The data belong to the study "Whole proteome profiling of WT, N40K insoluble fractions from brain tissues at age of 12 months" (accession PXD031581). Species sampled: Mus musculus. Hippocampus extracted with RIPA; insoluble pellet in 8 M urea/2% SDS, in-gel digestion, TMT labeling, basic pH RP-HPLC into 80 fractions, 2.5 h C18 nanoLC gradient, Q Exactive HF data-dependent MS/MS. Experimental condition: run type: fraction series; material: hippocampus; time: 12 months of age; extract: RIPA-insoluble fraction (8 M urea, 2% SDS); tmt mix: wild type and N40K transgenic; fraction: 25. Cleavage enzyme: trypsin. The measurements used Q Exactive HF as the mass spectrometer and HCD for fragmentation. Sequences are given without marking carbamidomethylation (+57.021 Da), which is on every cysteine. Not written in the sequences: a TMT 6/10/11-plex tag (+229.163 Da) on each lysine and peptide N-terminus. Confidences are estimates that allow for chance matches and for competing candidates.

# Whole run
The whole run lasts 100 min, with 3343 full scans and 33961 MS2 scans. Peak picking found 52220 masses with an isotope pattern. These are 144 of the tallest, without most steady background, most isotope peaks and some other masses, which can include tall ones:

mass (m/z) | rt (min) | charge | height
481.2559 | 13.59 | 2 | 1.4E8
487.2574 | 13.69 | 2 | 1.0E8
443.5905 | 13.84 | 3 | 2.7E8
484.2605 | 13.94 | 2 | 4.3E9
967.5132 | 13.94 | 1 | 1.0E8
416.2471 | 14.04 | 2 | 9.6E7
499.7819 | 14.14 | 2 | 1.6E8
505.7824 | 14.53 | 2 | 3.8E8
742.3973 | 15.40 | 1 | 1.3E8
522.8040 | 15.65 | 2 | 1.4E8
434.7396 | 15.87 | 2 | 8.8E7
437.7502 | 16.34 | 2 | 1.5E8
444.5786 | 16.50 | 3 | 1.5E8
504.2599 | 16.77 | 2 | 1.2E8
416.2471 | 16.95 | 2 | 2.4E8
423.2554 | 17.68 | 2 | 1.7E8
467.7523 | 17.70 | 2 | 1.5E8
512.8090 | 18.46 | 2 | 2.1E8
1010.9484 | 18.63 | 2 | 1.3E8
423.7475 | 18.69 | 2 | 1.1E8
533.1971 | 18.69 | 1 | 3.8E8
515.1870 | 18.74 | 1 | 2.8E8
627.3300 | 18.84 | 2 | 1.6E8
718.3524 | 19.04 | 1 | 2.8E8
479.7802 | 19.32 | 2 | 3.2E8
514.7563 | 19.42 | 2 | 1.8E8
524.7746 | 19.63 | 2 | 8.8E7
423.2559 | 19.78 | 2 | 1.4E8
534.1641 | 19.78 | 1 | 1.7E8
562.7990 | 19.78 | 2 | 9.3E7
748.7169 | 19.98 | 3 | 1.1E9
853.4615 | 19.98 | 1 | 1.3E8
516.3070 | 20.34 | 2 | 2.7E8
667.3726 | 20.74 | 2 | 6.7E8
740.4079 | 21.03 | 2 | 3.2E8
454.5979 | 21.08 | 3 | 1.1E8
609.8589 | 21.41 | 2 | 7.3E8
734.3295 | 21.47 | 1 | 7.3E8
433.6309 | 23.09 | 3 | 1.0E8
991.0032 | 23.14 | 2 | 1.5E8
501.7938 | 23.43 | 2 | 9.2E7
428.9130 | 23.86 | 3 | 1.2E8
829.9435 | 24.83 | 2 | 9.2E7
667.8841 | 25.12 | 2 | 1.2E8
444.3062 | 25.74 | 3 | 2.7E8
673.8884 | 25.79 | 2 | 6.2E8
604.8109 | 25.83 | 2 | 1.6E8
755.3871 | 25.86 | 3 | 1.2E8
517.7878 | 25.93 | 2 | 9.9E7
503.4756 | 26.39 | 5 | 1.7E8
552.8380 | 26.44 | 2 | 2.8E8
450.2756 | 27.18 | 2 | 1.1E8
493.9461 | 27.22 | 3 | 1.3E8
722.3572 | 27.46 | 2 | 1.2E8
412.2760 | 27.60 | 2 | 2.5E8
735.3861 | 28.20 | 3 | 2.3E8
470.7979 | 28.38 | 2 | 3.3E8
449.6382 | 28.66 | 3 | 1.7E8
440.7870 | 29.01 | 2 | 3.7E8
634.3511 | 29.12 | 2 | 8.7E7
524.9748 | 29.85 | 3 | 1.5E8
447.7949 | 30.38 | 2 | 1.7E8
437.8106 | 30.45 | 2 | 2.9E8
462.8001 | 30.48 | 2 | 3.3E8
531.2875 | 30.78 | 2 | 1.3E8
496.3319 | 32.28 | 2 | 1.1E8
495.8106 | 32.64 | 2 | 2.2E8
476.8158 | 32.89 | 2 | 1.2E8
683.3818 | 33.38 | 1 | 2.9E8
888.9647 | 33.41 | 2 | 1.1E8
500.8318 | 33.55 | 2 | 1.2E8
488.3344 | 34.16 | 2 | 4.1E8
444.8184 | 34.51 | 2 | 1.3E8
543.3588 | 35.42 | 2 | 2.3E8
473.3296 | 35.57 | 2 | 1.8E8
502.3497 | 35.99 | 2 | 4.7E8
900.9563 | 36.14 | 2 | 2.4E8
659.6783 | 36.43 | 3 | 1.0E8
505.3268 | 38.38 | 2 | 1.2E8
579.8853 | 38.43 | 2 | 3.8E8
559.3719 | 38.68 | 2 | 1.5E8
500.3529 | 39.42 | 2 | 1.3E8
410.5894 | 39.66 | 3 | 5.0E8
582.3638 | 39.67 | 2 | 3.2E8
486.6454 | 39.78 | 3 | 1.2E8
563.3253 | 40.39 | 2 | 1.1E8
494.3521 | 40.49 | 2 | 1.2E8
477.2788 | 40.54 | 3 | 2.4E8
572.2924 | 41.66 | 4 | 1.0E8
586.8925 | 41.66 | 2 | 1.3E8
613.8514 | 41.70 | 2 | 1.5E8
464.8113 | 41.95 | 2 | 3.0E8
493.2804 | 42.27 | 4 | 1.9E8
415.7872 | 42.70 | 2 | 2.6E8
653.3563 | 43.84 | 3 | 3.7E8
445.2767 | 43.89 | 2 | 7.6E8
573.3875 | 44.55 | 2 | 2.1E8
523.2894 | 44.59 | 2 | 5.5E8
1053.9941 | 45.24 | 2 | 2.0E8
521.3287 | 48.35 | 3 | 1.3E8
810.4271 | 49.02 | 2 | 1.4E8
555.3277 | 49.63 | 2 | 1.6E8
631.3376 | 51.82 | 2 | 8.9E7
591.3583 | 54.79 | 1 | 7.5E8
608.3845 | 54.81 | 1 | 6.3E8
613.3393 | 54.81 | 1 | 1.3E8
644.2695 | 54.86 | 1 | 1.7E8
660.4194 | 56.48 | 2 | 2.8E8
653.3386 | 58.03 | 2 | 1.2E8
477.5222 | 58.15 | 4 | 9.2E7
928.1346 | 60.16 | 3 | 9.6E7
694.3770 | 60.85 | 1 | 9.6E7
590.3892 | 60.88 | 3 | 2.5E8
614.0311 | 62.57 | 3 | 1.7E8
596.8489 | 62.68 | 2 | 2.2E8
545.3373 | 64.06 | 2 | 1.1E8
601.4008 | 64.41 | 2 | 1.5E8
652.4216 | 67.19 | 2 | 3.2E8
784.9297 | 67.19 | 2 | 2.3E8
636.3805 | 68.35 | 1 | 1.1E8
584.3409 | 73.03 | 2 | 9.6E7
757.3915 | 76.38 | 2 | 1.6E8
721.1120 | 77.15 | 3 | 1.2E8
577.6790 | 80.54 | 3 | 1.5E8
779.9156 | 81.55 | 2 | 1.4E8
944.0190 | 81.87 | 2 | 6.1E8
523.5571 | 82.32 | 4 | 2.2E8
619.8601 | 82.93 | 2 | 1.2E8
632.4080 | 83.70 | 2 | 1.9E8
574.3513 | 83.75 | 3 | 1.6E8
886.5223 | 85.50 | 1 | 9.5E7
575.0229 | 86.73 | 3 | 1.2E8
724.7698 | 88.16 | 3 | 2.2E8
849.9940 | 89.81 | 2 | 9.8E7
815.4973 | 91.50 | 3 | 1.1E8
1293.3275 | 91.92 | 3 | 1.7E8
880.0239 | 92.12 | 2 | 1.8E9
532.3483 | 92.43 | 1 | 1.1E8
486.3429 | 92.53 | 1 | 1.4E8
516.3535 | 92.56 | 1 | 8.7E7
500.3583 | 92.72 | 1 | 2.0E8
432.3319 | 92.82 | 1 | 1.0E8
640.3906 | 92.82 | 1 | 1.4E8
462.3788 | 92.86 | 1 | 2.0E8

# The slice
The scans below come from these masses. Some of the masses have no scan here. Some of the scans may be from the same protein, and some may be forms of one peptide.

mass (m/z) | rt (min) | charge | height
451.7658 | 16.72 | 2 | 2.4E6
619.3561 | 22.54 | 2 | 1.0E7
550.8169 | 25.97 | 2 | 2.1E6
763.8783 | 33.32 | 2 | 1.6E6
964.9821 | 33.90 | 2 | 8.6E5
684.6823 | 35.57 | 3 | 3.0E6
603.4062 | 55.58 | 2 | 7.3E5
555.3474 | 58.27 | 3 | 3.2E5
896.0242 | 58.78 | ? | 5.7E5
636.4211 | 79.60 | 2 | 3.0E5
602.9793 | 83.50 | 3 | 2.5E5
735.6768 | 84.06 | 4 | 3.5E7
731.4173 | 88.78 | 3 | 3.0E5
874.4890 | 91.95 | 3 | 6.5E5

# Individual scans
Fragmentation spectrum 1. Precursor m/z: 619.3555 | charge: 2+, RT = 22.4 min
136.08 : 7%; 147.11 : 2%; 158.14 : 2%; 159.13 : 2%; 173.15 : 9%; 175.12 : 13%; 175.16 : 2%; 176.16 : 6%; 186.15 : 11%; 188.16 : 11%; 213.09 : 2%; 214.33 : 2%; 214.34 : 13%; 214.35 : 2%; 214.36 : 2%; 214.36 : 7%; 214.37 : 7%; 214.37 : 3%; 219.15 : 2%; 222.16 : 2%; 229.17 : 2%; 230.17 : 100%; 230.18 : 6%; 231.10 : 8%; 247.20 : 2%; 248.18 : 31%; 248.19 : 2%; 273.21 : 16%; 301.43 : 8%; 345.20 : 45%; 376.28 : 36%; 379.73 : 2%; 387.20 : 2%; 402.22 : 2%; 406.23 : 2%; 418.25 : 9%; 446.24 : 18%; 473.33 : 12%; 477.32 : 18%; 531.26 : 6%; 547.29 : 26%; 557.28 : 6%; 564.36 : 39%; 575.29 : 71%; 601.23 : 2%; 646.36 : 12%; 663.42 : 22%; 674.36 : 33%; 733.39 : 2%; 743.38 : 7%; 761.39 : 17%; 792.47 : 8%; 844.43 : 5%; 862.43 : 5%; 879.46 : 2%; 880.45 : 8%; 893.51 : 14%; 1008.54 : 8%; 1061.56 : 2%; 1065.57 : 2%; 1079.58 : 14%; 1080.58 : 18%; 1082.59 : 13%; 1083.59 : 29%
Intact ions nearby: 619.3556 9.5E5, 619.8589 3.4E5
Proposed sequence: DTEVSTK (99%)
Peak assignments: internal-TE-H2O 213.09, cleaved tag 230.17, internal-TE 231.10, b1 345.20, y1 376.28, a2 418.25, b2 446.24, y2 477.32, a3 547.29, b3-H2O 557.28, y3 564.36, b3 575.29, a4 646.36, y4 663.42, b4 674.36, a5 733.39, b5-H2O 743.38, b5 761.39, y5 792.47, b6-H2O 844.43, b6 862.43, y6 893.51

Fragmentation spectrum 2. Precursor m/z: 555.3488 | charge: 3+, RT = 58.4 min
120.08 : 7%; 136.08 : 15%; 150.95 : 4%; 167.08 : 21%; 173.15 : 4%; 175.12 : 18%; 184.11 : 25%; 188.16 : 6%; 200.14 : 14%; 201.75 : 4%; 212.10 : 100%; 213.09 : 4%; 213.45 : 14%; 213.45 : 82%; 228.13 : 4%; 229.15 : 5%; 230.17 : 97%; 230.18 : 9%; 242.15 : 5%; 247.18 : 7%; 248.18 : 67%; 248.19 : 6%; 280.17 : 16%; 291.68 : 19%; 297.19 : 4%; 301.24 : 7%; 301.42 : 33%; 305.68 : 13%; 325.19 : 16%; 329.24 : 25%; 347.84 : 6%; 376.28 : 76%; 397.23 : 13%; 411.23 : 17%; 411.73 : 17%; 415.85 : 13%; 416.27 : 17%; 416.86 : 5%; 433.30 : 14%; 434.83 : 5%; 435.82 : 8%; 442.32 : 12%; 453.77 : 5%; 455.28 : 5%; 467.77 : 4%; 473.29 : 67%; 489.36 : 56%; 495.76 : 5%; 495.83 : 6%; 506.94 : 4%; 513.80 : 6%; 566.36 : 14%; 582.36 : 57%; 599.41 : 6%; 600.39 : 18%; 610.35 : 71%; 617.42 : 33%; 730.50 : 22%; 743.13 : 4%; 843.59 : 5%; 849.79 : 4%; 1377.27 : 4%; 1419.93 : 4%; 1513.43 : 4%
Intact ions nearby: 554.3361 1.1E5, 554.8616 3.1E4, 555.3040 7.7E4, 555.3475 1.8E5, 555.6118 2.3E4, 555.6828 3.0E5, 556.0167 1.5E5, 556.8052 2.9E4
Proposed sequence: VSGHPNIIQLK (99%)
Peak assignments: cleaved tag 230.17, a1 301.24, b4++ 305.68, internal-PNI 325.19, b1 329.24, y1 376.28, b6++ 411.23, b6++ isotope 411.73, b2 416.27, b3-H2O 455.28, b7++ 467.77, b3 473.29, y2 489.36, a4 582.36, y3-H2O 599.41, y3-NH3 600.39, b4 610.35, y3 617.42, y4 730.50, y5 843.59

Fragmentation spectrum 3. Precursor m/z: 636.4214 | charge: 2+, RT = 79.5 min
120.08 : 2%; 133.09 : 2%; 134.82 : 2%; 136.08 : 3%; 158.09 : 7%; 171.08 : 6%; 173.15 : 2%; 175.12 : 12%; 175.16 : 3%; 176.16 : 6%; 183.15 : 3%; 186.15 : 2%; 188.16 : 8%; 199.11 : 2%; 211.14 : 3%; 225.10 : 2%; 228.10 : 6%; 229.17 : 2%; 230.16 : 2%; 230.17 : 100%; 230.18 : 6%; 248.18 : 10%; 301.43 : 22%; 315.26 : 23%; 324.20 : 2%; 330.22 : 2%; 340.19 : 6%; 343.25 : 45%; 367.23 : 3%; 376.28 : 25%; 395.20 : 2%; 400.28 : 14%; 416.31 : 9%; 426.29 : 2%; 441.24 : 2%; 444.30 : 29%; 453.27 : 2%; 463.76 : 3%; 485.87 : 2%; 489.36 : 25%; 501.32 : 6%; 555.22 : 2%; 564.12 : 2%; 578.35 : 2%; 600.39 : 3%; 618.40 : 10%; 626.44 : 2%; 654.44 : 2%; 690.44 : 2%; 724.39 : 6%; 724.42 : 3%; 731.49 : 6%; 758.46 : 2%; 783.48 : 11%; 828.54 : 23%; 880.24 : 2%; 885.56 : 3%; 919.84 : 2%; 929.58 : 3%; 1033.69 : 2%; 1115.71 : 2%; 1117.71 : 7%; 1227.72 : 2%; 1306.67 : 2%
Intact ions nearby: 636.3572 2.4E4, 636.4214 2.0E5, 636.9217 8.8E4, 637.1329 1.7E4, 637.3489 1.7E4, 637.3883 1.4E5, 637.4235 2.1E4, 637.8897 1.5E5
Proposed sequence: LTPLELK (99%)
Peak assignments: internal-PL-CO 183.15, internal-TP 199.11, internal-PL 211.14, cleaved tag 230.17, a1 315.26, internal-PLE 340.19, b1 343.25, y1 376.28, a2 416.31, b2-H2O 426.29, internal-TPLE 441.24, b2 444.30, internal-PLEL 453.27, y2 489.36, y3-H2O 600.39, y3 618.40, a4 626.44, b4 654.44, y4 731.49, b5 783.48, y5 828.54, y6 929.58

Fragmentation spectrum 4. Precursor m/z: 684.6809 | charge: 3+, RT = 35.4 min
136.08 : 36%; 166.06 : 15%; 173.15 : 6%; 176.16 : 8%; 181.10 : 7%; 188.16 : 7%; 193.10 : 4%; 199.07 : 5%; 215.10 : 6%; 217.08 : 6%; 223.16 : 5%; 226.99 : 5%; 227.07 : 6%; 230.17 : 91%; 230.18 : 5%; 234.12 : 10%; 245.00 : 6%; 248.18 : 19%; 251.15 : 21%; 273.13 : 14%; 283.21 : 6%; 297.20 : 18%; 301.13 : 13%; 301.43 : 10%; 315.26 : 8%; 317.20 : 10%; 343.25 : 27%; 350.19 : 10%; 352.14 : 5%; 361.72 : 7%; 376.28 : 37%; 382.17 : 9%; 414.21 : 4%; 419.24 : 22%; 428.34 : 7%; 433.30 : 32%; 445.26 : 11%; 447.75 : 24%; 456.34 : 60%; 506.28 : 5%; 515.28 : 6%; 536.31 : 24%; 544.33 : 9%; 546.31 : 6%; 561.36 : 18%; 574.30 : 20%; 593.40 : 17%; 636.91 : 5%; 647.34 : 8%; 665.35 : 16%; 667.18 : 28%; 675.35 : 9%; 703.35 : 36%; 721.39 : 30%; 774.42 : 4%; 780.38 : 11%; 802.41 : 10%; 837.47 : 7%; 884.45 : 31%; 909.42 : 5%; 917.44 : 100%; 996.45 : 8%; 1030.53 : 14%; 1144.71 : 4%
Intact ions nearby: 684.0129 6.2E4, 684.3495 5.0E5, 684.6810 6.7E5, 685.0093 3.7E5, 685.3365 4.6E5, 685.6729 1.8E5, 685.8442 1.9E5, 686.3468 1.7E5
Proposed sequence: SQEEVDIHYCQGK isolated at M+1 (99%)
Peak assignments: imm(Y) 136.08, cleaved tag 230.17, b1 317.20, y1 376.28, internal-IHY 414.21, y2 433.30, b2 445.26, y3-NH3 544.33, a3 546.31, y3 561.36, b3 574.30, a4 675.35, b4 703.35, y4 721.39, a5 774.42, b5 802.41, y5 884.45, b6 917.44, b7 1030.53

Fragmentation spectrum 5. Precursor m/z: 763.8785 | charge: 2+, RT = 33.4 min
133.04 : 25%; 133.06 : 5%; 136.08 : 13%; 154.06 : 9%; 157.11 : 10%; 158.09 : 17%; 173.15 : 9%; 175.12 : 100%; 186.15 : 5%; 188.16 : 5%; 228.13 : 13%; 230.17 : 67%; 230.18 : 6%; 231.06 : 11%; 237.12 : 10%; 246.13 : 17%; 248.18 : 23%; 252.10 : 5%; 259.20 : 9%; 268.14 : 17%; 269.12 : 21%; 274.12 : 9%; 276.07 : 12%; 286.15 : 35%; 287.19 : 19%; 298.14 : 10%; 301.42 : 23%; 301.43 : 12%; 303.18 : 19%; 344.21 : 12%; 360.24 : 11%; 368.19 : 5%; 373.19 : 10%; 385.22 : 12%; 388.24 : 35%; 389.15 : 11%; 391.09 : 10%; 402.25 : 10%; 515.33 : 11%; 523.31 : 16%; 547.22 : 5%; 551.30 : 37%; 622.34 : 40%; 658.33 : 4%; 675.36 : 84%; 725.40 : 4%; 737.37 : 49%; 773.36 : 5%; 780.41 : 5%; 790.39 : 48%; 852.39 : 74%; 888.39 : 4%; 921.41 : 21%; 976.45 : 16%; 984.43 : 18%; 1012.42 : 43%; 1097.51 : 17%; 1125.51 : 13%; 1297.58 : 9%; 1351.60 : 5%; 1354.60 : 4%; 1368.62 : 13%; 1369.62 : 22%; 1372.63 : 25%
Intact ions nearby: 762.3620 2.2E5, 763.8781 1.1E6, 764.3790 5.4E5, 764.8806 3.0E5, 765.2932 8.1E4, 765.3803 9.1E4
Proposed sequence: GTYADDCLVQR (99%)
Peak assignments: imm(C(cam)) 133.04, imm(Y) 136.08, y1-H2O 157.11, y1-NH3 158.09, y1 175.12, internal-VQ 228.13, cleaved tag 230.17, internal-DD 231.06, internal-CL-CO 246.13, a1 259.20, internal-CL 274.12, internal-DC 276.07, y2-NH3 286.15, b1 287.19, y2 303.18, a2 360.24, internal-CLV 373.19, y3-NH3 385.22, b2 388.24, internal-DCL 389.15, internal-DDC 391.09, y3 402.25, y4 515.33, a3 523.31, b3 551.30, b4 622.34, y5-NH3 658.33, y5 675.36, b5 737.37, y6-NH3 773.36, y6 790.39, b6 852.39, y7-NH3 888.39, y8 976.45, a7 984.43, b7 1012.42, a8 1097.51, b8 1125.51

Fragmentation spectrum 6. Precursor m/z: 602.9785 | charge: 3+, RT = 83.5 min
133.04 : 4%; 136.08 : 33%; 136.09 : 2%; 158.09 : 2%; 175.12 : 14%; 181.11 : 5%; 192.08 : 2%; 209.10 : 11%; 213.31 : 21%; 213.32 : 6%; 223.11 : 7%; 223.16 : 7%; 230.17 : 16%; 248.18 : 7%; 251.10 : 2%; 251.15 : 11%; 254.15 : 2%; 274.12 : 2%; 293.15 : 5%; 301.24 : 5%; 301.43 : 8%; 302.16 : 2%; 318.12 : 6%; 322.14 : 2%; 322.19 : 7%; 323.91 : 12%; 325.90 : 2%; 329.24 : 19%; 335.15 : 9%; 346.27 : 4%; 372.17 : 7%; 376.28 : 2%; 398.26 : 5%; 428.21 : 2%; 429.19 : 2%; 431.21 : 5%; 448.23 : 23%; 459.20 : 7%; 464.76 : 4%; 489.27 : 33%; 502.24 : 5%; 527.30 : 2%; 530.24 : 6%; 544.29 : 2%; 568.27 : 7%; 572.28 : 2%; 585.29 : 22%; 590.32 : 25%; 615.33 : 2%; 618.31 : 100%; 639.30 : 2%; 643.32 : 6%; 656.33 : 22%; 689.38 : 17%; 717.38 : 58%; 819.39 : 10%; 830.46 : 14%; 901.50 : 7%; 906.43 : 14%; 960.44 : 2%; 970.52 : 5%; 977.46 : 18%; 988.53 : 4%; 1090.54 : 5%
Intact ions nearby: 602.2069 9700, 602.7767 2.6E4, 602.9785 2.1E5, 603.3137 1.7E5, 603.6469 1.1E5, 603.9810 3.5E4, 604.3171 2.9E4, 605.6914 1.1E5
Proposed sequence: VCEVIASYAHLCR (99%)
Peak assignments: imm(C(cam)) 133.04, imm(Y) 136.08, y1-NH3 158.09, y1 175.12, internal-AH-CO 181.11, internal-AH 209.10, internal-SY-CO 223.11, internal-HL-CO 223.16, cleaved tag 230.17, internal-SY 251.10, internal-HL 251.15, internal-LC 274.12, y4++ 293.15, a1 301.24, y2-NH3 318.12, internal-ASY 322.14, internal-AHL 322.19, b1 329.24, y2 335.15, internal-YAH 372.17, y3-NH3 431.21, y3 448.23, internal-SYAH 459.20, b2 489.27, y4-NH3 568.27, y4 585.29, a3 590.32, b3 618.31, y5-NH3 639.30, y5 656.33, a4 689.38, b4 717.38, y6 819.39, b5 830.46, b6 901.50, y7 906.43, y8-NH3 960.44, b7-H2O 970.52, y8 977.46, b7 988.53, y9 1090.54

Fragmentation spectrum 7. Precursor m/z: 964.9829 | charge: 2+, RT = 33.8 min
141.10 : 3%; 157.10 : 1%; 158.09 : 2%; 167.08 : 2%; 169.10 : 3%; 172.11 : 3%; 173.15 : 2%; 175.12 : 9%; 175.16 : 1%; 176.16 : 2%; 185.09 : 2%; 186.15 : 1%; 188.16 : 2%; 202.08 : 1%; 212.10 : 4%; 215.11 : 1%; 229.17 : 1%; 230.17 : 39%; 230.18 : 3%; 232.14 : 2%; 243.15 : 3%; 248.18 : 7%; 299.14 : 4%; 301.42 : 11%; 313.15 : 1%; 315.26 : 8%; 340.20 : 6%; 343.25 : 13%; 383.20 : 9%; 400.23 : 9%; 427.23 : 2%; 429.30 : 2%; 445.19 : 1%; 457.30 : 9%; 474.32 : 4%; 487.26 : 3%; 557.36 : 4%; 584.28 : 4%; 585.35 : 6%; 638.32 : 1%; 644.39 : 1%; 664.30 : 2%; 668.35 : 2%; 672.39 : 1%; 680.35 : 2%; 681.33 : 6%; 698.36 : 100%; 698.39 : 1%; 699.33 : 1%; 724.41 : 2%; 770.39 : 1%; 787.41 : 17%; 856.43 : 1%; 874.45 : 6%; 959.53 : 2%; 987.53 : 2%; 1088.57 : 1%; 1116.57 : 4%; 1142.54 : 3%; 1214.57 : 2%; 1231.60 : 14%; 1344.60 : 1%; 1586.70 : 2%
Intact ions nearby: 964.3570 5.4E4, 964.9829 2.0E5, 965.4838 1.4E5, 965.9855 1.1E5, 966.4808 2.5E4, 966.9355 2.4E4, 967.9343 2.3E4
Proposed sequence: LNQSDSIEDPNSPAGR (99%)
Peak assignments: internal-PA-CO 141.10, internal-SP-CO 157.10, y1-NH3 158.09, internal-SP-H2O 167.08, internal-PA 169.10, y1 175.12, internal-SP 185.09, internal-NS 202.08, internal-PN 212.10, y2-NH3 215.11, cleaved tag 230.17, y2 232.14, internal-PNS 299.14, internal-SPAG 313.15, a1 315.26, b1 343.25, y4-NH3 383.20, y4 400.23, a2 429.30, internal-DSIE 445.19, b2 457.30, y5 487.26, a3 557.36, y6-NH3 584.28, b3 585.35, a4 644.39, b4 672.39, y7-H2O 680.35, y7-NH3 681.33, y7 698.36, b5-NH3 770.39, b5 787.41, b6-H2O 856.43, b6 874.45, a7 959.53, b7 987.53, a8 1088.57, b8 1116.57, y11 1142.54, b9-NH3 1214.57, b9 1231.60, y13 1344.60, y15 1586.70

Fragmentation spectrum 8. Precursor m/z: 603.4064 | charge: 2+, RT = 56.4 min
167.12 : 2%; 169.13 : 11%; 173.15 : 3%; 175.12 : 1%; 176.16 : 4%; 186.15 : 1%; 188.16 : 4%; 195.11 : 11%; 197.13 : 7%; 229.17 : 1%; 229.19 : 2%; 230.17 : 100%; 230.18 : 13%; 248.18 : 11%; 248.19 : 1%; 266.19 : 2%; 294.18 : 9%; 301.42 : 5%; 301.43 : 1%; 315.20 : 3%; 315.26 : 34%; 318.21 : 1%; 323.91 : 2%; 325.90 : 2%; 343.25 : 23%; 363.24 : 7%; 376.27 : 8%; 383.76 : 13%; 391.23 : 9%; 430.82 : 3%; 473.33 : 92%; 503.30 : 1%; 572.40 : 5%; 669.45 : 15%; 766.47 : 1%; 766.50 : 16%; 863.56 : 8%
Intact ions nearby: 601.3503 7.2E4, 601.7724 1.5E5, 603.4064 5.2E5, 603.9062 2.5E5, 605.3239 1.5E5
Proposed sequence: IPPPVPK (99%)
Peak assignments: internal-PP-CO 167.12, internal-PV-CO 169.13, internal-PP 195.11, internal-PV 197.13, cleaved tag 230.17, internal-PPV 294.18, a1 315.26, b1 343.25, y1 376.27, y5++ 383.76, internal-PPPV 391.23, y2 473.33, y3 572.40, y4 669.45, y5 766.50, y6 863.56

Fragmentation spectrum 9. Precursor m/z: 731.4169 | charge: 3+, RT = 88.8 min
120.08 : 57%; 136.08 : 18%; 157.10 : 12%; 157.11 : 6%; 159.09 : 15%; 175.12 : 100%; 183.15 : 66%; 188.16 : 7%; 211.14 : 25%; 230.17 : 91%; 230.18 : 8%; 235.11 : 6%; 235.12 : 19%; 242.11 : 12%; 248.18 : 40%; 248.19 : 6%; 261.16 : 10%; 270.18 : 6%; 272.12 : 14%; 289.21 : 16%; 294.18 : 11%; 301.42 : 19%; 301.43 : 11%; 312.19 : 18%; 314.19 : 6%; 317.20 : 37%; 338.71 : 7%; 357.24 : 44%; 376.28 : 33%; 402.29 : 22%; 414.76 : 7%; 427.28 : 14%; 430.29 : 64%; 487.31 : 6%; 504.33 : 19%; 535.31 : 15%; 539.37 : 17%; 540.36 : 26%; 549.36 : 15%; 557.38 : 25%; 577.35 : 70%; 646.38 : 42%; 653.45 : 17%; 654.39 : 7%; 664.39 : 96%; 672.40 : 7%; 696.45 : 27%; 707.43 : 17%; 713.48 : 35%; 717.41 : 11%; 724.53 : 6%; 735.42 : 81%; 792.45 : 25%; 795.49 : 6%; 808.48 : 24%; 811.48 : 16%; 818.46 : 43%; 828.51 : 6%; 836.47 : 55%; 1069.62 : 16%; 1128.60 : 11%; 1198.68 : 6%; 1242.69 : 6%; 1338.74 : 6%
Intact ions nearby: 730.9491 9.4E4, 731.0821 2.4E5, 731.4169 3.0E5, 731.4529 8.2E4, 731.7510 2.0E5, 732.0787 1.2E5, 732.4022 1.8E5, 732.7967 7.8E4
Proposed sequence: SLFSATPLTTDDGVLLRR isolated at M+1 (99%)
Peak assignments: imm(F) 120.08, internal-GV 157.10, y1-H2O 157.11, y1 175.12, internal-PL-CO 183.15, internal-PL 211.14, cleaved tag 230.17, internal-FS 235.11, internal-LF 261.16, internal-GVL 270.18, internal-DGV 272.12, a1 289.21, internal-TPL-H2O 294.18, internal-TPL 312.19, y2-NH3 314.19, b1 317.20, y6++ 357.24, a2 402.29, y7++ 414.76, y3-NH3 427.28, b2 430.29, y4-NH3 540.36, a3 549.36, b3 577.35, b4-H2O 646.38, b4 664.39, y6-NH3 696.45, a5 707.43, y6 713.48, b5-H2O 717.41, b5 735.42, a6 808.48, y7-NH3 811.48, b6-H2O 818.46, y7 828.51, b6 836.47, y10-NH3 1128.60, y12-NH3 1338.74

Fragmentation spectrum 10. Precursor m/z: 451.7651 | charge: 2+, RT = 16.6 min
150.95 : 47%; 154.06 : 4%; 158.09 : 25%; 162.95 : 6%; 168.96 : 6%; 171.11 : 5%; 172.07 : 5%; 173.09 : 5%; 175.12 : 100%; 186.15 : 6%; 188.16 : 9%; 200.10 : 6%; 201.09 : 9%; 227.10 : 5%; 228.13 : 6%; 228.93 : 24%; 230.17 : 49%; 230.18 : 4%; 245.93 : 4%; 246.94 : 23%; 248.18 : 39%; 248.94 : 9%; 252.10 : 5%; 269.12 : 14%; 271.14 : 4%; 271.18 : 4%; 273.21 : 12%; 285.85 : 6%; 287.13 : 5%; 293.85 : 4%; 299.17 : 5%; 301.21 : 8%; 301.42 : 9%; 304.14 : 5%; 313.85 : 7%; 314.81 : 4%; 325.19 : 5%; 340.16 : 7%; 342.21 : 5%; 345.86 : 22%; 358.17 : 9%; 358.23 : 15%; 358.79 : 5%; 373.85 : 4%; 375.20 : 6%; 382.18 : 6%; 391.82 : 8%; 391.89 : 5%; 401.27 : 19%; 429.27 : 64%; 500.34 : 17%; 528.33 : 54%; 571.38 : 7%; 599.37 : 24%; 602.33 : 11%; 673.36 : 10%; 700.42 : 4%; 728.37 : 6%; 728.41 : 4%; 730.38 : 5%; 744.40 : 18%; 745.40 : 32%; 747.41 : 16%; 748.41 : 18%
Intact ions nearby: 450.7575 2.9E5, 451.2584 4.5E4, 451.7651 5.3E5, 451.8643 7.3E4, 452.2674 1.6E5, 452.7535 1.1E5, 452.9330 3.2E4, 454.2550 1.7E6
Proposed sequence: AGAVAER (99%)
Peak assignments: y1-NH3 158.09, y1 175.12, internal-GAV 228.13, cleaved tag 230.17, a1 273.21, y2-NH3 287.13, internal-GAVA 299.17, b1 301.21, y3-NH3 358.17, b2 358.23, y3 375.20, a3 401.27, b3 429.27, a4 500.34, b4 528.33, a5 571.38, b5 599.37, y6 602.33, a6 700.42, b6 728.41

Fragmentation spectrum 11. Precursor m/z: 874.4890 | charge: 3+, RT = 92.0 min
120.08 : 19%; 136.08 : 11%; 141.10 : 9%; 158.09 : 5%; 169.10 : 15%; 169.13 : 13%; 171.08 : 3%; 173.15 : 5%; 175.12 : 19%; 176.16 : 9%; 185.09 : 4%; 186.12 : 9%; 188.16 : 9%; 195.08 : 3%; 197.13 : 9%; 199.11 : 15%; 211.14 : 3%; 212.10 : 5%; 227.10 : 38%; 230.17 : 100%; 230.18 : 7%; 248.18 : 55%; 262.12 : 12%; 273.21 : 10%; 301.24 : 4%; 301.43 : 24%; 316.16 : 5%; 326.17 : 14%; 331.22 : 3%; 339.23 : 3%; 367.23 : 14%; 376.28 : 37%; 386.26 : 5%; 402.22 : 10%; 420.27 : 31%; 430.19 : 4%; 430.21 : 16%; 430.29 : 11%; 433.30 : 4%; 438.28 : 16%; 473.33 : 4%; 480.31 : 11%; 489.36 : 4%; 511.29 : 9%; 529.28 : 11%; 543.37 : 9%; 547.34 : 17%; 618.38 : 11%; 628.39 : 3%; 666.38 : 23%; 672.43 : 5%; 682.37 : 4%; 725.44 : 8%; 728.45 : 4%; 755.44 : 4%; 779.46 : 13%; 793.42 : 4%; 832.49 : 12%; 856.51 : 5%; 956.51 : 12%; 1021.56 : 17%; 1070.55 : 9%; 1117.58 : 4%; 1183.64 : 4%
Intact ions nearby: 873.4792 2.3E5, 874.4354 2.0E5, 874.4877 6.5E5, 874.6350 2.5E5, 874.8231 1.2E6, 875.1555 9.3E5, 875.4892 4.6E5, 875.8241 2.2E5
Proposed sequence: TVLGQQILGHLDSSSLALPSEAR (90%)
Peak assignments: y1-NH3 158.09, y1 175.12, cleaved tag 230.17, b1 331.22, b2 430.29, b3 543.37, b5 728.45, b6 856.51, y11 1117.58

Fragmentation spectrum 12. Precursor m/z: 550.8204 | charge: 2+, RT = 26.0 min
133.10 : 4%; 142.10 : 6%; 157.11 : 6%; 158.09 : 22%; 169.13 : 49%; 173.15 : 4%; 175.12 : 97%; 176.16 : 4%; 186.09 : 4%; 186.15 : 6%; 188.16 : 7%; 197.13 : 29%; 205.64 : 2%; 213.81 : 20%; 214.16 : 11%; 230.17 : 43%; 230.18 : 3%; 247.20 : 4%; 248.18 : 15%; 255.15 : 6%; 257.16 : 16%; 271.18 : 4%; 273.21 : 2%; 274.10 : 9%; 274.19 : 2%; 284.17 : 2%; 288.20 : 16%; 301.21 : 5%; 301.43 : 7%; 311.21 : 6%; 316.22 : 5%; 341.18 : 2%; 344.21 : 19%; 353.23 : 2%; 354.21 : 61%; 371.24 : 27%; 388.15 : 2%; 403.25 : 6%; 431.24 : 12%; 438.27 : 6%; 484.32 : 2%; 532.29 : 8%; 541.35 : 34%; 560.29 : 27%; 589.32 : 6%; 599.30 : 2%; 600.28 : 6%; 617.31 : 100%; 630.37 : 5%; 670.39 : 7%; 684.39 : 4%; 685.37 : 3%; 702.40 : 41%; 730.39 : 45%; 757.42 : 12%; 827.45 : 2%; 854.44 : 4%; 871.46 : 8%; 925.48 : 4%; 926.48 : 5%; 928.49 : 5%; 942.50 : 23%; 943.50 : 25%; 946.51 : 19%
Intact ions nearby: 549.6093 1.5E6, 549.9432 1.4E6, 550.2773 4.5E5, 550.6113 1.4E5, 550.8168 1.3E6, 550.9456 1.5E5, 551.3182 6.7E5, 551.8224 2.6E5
Proposed sequence: NSEGIPVR (99%)
Peak assignments: y1-H2O 157.11, y1-NH3 158.09, internal-PV-CO 169.13, y1 175.12, internal-PV 197.13, cleaved tag 230.17, y2-NH3 257.16, y5++ 271.18, internal-SEG 274.10, y2 274.19, a1 316.22, b1 344.21, y3-H2O 353.23, y3-NH3 354.21, y3 371.24, a2 403.25, b2 431.24, y4 484.32, a3 532.29, y5 541.35, b3 560.29, a4 589.32, b4-H2O 599.30, b4-NH3 600.28, b4 617.31, y6 670.39, a5 702.40, b5 730.39, y7 757.42, b6 827.45

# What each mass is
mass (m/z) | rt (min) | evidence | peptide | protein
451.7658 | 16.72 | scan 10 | AGAVAER | Hexa
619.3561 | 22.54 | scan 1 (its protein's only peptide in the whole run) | DTEVSTK | Rtn1 (rests on one peptide)
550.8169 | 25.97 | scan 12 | NSEGIPVR | Elp1
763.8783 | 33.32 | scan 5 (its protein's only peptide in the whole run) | GTYADDCLVQR | Fcf1 (rests on one peptide)
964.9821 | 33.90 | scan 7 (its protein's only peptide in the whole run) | LNQSDSIEDPNSPAGR | Hook3 (rests on one peptide)
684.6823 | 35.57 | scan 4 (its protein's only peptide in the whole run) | SQEEVDIHYCQGK isolated at M+1 | Vwf (rests on one peptide)
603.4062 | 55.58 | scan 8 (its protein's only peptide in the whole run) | IPPPVPK | Nhsl2 (rests on one peptide)
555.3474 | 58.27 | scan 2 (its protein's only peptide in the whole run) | VSGHPNIIQLK | Phkg1 (rests on one peptide)
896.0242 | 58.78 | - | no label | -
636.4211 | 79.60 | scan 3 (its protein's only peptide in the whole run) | LTPLELK | Papss2 (or a close relative) (rests on one peptide)
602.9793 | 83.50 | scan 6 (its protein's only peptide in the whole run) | VCEVIASYAHLCR | Vwf (rests on one peptide)
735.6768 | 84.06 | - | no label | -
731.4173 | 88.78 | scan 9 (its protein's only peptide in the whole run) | SLFSATPLTTDDGVLLRR isolated at M+1 | Birc6 (rests on one peptide)
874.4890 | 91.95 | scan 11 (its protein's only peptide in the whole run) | TVLGQQILGHLDSSSLALPSEAR | Pkp2 (rests on one peptide)

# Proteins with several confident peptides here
- Scans 4 and 6: 2 peptides of von Willebrand factor (Vwf, Q8CIZ8). These scans cover residues 2173-2185 and 2741-2753 of its 2813 residues.